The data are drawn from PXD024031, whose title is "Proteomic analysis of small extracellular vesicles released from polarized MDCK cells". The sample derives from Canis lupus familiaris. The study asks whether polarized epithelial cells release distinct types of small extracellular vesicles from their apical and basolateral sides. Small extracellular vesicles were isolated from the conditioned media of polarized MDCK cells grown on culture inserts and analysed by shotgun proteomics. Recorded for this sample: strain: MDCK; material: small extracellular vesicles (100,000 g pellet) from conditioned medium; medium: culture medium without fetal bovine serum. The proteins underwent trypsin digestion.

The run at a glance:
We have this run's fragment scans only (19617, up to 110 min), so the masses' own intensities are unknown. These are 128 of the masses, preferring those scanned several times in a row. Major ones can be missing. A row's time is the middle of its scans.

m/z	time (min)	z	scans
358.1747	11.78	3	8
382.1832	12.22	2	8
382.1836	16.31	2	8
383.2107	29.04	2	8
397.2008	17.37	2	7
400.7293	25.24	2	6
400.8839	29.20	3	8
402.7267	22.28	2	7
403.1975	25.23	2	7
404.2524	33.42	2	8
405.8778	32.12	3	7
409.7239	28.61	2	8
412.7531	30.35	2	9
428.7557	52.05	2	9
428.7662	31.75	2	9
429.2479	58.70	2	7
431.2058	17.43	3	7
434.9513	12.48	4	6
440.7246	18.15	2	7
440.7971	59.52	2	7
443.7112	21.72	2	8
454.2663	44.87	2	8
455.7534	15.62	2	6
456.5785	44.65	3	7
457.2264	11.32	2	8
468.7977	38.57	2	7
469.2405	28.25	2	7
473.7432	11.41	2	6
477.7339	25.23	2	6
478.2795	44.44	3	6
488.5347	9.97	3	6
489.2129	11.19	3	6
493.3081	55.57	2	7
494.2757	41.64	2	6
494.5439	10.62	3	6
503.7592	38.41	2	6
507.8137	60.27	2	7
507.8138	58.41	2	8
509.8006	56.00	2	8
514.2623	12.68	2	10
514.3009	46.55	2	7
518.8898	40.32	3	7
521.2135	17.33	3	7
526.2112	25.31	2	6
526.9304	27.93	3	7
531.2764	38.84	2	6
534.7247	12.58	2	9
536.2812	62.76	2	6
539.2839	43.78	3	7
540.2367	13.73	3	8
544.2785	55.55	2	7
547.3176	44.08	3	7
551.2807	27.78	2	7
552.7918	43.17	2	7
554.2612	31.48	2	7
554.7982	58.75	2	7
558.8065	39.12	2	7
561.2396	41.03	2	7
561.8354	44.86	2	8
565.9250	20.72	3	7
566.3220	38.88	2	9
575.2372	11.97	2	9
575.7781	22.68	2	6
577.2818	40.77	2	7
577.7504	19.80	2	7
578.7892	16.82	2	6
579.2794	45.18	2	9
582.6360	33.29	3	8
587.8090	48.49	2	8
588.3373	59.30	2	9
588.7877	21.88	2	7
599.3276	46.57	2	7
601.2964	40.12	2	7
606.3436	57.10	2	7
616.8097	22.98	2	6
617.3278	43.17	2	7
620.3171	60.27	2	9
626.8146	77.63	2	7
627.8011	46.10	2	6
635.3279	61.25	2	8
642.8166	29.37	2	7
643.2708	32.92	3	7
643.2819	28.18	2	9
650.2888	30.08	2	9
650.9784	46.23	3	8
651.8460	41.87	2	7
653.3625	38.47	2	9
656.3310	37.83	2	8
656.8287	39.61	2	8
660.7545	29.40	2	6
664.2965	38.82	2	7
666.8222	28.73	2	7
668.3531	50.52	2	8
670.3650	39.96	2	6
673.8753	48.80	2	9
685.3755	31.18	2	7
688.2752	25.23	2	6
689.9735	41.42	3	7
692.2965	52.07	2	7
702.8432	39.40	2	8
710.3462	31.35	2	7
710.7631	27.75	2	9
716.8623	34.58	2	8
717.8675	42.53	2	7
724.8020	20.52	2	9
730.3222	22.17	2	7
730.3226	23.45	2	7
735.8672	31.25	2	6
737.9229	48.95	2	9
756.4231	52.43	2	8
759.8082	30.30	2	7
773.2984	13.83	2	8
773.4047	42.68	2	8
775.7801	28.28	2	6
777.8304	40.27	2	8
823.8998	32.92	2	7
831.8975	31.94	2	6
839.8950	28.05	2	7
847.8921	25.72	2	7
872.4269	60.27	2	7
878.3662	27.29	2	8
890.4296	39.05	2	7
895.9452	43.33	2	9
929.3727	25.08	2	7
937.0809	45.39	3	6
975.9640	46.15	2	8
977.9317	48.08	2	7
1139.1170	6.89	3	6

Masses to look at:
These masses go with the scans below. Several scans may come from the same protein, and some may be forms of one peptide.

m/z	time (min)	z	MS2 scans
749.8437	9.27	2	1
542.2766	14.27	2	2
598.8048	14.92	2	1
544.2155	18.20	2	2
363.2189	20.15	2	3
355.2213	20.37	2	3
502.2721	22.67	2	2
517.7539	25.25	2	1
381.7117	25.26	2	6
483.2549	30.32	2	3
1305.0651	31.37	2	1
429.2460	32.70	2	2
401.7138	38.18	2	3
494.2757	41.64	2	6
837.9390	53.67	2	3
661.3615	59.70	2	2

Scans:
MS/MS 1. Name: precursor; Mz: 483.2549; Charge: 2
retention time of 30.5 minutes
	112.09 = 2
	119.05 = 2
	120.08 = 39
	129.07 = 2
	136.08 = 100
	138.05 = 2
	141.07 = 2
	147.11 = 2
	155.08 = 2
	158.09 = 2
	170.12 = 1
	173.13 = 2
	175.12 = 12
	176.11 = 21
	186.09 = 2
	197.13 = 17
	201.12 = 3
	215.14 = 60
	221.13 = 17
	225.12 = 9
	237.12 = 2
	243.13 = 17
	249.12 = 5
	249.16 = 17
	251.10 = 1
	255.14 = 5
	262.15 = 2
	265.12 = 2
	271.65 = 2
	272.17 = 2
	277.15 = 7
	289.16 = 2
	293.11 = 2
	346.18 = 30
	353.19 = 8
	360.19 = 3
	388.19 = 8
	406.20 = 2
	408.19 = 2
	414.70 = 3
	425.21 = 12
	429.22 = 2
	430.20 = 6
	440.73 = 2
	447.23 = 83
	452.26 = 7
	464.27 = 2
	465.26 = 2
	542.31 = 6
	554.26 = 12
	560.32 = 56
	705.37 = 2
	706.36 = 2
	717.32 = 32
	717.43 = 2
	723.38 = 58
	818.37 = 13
Candidate peptides: {"ELYLTGNR": "99%"}
Assigned peaks:
112.09,R-NH3 immonium
136.08,Y immonium
158.09,y1-NH3
175.12,y1
215.14,a2
225.12,b2-H2O
243.13,b2
249.16,int. LY-CO
271.65,y5-H2O++
277.15,int. LY
289.16,y2
346.18,y3
353.19,y6-H2O++
388.19,b3-H2O
406.20,b3
429.22,y4-H2O
430.20,y4-NH3
447.23,y4
542.31,y5-H2O
560.32,y5
705.37,y6-H2O
723.38,y6
Looks chimeric with: FTYEYSR/2 at m/z 483.22, with b2 249.12, y2 262.15, y3 425.21, y4 554.26, y5 717.32, y6 818.37

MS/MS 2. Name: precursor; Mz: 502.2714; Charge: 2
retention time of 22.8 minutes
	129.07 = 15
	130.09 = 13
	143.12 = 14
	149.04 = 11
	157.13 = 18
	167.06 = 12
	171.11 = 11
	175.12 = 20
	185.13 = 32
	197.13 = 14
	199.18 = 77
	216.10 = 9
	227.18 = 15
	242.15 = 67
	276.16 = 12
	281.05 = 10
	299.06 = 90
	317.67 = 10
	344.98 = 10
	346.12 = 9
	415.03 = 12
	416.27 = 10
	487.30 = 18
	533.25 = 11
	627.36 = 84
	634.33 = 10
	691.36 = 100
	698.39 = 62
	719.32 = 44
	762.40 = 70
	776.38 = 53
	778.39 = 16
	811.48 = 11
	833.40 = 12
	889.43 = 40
Candidate peptides: {"GALAGM[Oxidation]AQLR": "99%"}
Assigned peaks:
129.07,b2
175.12,y1
242.15,b3
317.67,y5++
416.27,y3
487.30,y4
627.36,y6-CH4SO
634.33,y5
691.36,y6
698.39,y7-CH4SO
762.40,y7
811.48,y8-CH4SO

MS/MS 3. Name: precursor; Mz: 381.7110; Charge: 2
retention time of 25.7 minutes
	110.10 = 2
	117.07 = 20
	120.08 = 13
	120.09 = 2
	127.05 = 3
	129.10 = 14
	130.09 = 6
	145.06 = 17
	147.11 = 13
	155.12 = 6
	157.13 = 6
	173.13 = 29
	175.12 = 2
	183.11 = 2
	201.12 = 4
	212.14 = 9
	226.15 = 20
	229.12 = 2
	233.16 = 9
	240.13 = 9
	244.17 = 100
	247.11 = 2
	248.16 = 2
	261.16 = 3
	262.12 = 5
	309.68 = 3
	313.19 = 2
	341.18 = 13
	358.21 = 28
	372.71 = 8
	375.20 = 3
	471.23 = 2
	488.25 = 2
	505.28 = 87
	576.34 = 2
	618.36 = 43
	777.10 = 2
Candidate peptides: no peptide assigned

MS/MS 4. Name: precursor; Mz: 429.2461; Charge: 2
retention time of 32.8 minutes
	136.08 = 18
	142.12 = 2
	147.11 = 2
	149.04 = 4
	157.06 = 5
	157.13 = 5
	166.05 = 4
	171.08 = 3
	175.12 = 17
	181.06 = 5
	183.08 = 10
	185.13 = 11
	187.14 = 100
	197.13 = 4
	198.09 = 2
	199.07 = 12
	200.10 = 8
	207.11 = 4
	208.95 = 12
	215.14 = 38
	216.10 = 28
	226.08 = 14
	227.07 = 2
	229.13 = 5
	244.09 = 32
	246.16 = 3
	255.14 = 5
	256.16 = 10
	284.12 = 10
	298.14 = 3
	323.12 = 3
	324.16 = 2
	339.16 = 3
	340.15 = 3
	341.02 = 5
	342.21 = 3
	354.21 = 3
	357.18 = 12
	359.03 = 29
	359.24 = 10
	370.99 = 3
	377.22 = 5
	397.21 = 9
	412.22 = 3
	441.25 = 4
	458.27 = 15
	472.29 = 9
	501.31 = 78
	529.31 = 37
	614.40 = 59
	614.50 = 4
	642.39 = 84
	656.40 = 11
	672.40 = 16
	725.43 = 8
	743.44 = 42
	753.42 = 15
Candidate peptides: {"NELAALAR": "99%"}
Assigned peaks:
175.12,y1
216.10,a2
226.08,b2-H2O
227.07,b2-NH3
229.13,y2-NH3
244.09,b2
246.16,y2
256.16,int. LAA
339.16,b3-H2O
340.15,b3-NH3
342.21,y3-NH3
357.18,b3
359.24,y3
501.31,y5
614.40,y6
725.43,y7-H2O
743.44,y7

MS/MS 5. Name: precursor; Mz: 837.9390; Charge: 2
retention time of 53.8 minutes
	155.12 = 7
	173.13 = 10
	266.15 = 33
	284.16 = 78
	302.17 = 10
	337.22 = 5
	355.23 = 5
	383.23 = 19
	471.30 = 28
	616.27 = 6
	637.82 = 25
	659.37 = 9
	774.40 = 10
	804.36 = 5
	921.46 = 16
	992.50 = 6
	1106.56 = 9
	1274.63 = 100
Candidate peptides: {"ISTVPANAFDSTPNLK": "99%"}
Assigned peaks:
173.13,a2
284.16,b3-H2O
302.17,b3
383.23,b4-H2O
471.30,y4
616.27,int. PANAFD
637.82,y12++
659.37,y6
774.40,y7
921.46,y8
992.50,y9
1106.56,y10
1274.63,y12

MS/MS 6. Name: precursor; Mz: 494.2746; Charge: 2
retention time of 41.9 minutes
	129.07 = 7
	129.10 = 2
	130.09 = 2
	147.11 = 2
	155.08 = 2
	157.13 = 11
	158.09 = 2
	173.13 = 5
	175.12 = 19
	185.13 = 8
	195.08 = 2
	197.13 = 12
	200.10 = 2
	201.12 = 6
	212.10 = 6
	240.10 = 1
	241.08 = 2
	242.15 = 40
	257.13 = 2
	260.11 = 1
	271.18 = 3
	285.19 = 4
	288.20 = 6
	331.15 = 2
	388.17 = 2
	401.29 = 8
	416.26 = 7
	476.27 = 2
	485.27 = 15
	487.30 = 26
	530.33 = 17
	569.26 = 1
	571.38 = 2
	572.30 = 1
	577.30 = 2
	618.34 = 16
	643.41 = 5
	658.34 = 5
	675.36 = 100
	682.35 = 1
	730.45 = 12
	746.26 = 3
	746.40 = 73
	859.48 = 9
Compared with scan 2, this peptide measures about 15.99 Da lighter. Shared peaks include scan 2's b2, b3, y1, y3 and y4. Shifted by that mass: that scan's y5 to 618.34, y6 to 675.36, y7 to 746.40.
Candidate peptides: {"GALAGMAQLR": "99%"}
Assigned peaks:
129.07,b2
157.13,int. AL-CO
158.09,y1-NH3
175.12,y1
185.13,int. AL
200.10,int. AQ
242.15,b3
260.11,int. AGM
271.18,y2-NH3
288.20,y2
331.15,int. MAQ
416.26,y3
485.27,parent-H2O++
487.30,y4
618.34,y5
658.34,y6-NH3
675.36,y6
746.40,y7
859.48,y8
Looks chimeric with: QESLELIR/2 at m/z 494.28, with y3 401.29, y4 530.33, y5 643.41, y6 730.45

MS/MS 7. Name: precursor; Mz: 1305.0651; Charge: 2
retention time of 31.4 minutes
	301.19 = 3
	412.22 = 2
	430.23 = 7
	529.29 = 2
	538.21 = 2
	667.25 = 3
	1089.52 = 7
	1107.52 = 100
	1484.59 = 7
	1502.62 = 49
Candidate peptides: no peptide assigned

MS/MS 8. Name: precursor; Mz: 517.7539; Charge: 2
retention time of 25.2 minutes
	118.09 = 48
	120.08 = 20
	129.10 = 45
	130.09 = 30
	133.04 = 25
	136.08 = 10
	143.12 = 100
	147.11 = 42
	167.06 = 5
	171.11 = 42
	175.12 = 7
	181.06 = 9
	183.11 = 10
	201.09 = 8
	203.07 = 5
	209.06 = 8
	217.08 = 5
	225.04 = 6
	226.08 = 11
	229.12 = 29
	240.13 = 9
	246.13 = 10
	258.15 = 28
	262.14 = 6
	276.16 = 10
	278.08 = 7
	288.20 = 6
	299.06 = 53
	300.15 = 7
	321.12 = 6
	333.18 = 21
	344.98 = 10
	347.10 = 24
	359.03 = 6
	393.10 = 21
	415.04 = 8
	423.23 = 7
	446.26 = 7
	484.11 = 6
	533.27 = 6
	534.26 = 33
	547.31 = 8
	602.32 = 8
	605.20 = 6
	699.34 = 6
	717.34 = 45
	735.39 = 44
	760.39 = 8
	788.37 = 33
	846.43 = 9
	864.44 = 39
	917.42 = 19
Candidate peptides: {"KADSSLDAEV": "90%"}
Assigned peaks:
118.09,y1
183.11,b2-NH3
229.12,y2-H2O
300.15,y3-H2O
602.32,b6
699.34,b7-H2O
717.34,b7
788.37,b8
917.42,b9

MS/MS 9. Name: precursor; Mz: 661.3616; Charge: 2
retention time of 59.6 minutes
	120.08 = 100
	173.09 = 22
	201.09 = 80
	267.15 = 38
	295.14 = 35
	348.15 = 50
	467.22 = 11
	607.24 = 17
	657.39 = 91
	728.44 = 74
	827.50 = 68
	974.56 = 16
Candidate peptides: {"AEFFVAPVGVASK": "90%"}
Assigned peaks:
120.08,F immonium
173.09,a2
201.09,b2
267.15,int. FF-CO
295.14,int. FF
348.15,b3
657.39,y7
728.44,y8
827.50,y9
974.56,y10

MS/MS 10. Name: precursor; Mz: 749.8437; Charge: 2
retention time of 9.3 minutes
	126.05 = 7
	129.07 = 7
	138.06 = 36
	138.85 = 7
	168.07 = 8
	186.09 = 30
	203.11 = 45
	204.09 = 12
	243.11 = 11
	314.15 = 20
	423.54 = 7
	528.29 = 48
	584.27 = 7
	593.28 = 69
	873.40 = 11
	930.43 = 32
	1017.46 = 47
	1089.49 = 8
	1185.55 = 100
Candidate peptides: {"AGGQPASGGC[Carbamidomethyl]QPAGQR": "90%"}
Assigned peaks:
129.07,b2
186.09,b3
243.11,int. GGQ
314.15,b4
528.29,y5
584.27,y12-H2O++
593.28,y12++
873.40,y8
930.43,y9
1017.46,y10
1185.55,y12

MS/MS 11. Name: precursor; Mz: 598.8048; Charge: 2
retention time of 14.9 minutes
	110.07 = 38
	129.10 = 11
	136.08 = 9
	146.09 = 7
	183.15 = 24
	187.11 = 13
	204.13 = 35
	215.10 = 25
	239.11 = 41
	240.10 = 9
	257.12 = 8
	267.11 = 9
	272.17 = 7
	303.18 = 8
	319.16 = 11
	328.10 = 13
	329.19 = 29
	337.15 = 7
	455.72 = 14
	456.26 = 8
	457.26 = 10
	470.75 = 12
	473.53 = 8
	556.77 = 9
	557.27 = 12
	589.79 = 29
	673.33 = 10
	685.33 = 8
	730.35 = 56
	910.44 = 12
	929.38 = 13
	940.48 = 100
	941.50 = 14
Candidate peptides: {"QQPLGPSGEQR": "90%"}
Assigned peaks:
239.11,b2-H2O
240.10,b2-NH3
257.12,b2
303.18,y2
337.15,b3-NH3
470.75,y9++
589.79,parent-H2O++
673.33,y6
730.35,y7
940.48,y9

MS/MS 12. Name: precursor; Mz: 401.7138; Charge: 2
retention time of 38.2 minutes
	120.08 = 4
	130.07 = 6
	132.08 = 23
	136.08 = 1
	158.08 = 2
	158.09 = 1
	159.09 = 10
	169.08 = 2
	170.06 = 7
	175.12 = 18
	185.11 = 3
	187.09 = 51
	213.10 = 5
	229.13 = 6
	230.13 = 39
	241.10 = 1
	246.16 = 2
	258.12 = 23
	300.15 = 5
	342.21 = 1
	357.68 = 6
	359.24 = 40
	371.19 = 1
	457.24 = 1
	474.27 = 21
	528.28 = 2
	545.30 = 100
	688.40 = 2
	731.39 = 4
Candidate peptides: {"AWADLAR": "99%"}
Assigned peaks:
158.09,y1-NH3
159.09,W immonium
175.12,y1
229.13,y2-NH3
230.13,a2
246.16,y2
258.12,b2
300.15,int. ADL
342.21,y3-NH3
357.68,y6-NH3++
359.24,y3
371.19,int. ADLA
457.24,y4-NH3
474.27,y4
528.28,y5-NH3
545.30,y5
731.39,y6

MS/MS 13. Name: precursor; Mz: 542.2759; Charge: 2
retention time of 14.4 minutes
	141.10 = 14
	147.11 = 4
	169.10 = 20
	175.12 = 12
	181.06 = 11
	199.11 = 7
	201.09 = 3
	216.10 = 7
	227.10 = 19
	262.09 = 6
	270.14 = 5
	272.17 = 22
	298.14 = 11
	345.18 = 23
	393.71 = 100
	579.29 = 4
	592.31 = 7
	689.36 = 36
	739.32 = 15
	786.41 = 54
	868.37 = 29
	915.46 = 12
Candidate peptides: {"APEPPTAASSR": "99%"}
Assigned peaks:
141.10,a2
169.10,b2
175.12,y1
199.11,int. PT
227.10,int. PE
270.14,a3
298.14,b3
345.18,y7++
393.71,y8++
592.31,y6
689.36,y7
786.41,y8
915.46,y9

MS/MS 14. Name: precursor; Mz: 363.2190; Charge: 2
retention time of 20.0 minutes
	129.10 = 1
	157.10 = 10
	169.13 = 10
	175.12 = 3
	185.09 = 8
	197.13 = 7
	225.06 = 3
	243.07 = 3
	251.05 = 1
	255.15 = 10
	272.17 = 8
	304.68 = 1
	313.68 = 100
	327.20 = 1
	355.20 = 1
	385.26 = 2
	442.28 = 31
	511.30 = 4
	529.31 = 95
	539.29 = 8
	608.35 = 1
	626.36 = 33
Candidate peptides: {"VPSGLPR": "99%"}
Assigned peaks:
157.10,int. PS-CO
169.13,a2
175.12,y1
185.09,int. PS
197.13,b2
255.15,y2-NH3
272.17,y2
304.68,y6-H2O++
313.68,y6++
355.20,int. PSGL
385.26,y3
442.28,y4
511.30,y5-H2O
529.31,y5
608.35,y6-H2O
626.36,y6

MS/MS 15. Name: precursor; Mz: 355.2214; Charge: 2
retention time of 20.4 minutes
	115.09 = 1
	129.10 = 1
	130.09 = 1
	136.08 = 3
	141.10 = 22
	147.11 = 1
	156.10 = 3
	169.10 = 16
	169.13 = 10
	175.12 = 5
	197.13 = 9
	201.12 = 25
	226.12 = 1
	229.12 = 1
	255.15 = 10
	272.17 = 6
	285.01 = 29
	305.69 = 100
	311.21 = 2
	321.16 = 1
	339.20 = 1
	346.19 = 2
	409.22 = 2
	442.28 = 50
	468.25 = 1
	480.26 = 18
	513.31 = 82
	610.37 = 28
Candidate peptides: {"VPAGLPR": "99%"}
Assigned peaks:
141.10,int. PA-CO
169.10,int. PA
169.13,a2
175.12,y1
197.13,b2
226.12,int. PAG
255.15,y2-NH3
272.17,y2
305.69,y6++
339.20,int. PAGL
442.28,y4
513.31,y5
610.37,y6

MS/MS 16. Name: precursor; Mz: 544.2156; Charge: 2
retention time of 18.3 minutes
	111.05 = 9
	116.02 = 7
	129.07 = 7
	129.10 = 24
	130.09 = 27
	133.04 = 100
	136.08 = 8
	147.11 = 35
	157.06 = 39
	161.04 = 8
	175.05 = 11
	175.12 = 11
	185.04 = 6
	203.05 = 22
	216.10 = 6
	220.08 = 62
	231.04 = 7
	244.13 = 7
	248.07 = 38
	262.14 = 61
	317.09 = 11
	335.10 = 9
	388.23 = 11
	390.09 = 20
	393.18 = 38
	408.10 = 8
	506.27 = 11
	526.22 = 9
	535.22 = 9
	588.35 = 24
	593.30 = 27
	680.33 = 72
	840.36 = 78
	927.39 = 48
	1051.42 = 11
Candidate peptides: {"C[Carbamidomethyl]SC[Carbamidomethyl]SSLMDK": "99%"}
Assigned peaks:
129.10,y1-H2O
130.09,y1-NH3
133.04,a1
147.11,y1
220.08,a2
244.13,y2-H2O
248.07,b2
262.14,y2
317.09,int. SC[Carbamidomethyl]S-H2O
335.10,int. SC[Carbamidomethyl]S
390.09,b3-H2O
393.18,y3
408.10,b3
506.27,y4
535.22,parent-H2O++
593.30,y5
680.33,y6
840.36,y7
927.39,y8

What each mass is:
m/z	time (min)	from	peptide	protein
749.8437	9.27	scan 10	AGGQPASGGC[Carbamidomethyl]QPAGQR	Ladinin 1 (A0A8C0QCZ5)
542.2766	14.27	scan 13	APEPPTAASSR	Ladinin 1 (A0A8C0QCZ5)
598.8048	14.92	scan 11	QQPLGPSGEQR	Ladinin 1 (A0A8C0QCZ5)
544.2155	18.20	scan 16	C[Carbamidomethyl]SC[Carbamidomethyl]SSLMDK	EDN1
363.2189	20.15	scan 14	VPSGLPR	PODN
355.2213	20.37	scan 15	VPAGLPR	PODN
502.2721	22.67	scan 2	GALAGM[Oxidation]AQLR	PODN
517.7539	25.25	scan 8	KADSSLDAEV	Ladinin 1 (A0A8C0QCZ5)
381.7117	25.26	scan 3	no label	-
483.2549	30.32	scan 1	ELYLTGNR	PODN
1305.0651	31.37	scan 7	no label	-
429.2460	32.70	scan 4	NELAALAR	PODN
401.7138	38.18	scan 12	AWADLAR	PODN
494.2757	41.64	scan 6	GALAGMAQLR	PODN
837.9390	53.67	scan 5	ISTVPANAFDSTPNLK	PODN
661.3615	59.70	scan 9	AEFFVAPVGVASK	Ladinin 1 (A0A8C0QCZ5)

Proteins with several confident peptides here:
- Scans 1, 2, 4, 5, 6, 12, 14 and 15: 7 peptides of Podocan (PODN, A0A8C0MCL0). These scans cover residues 355-361, 426-432, 513-538, 548-554 and 586-601 of its 666 residues.
- Scans 8, 9, 10, 11 and 13: 5 peptides of Ladinin 1 (A0A8C0QCZ5). These scans cover residues 283-293, 415-430, 450-460, 554-566 and 633-642 of its 906 residues.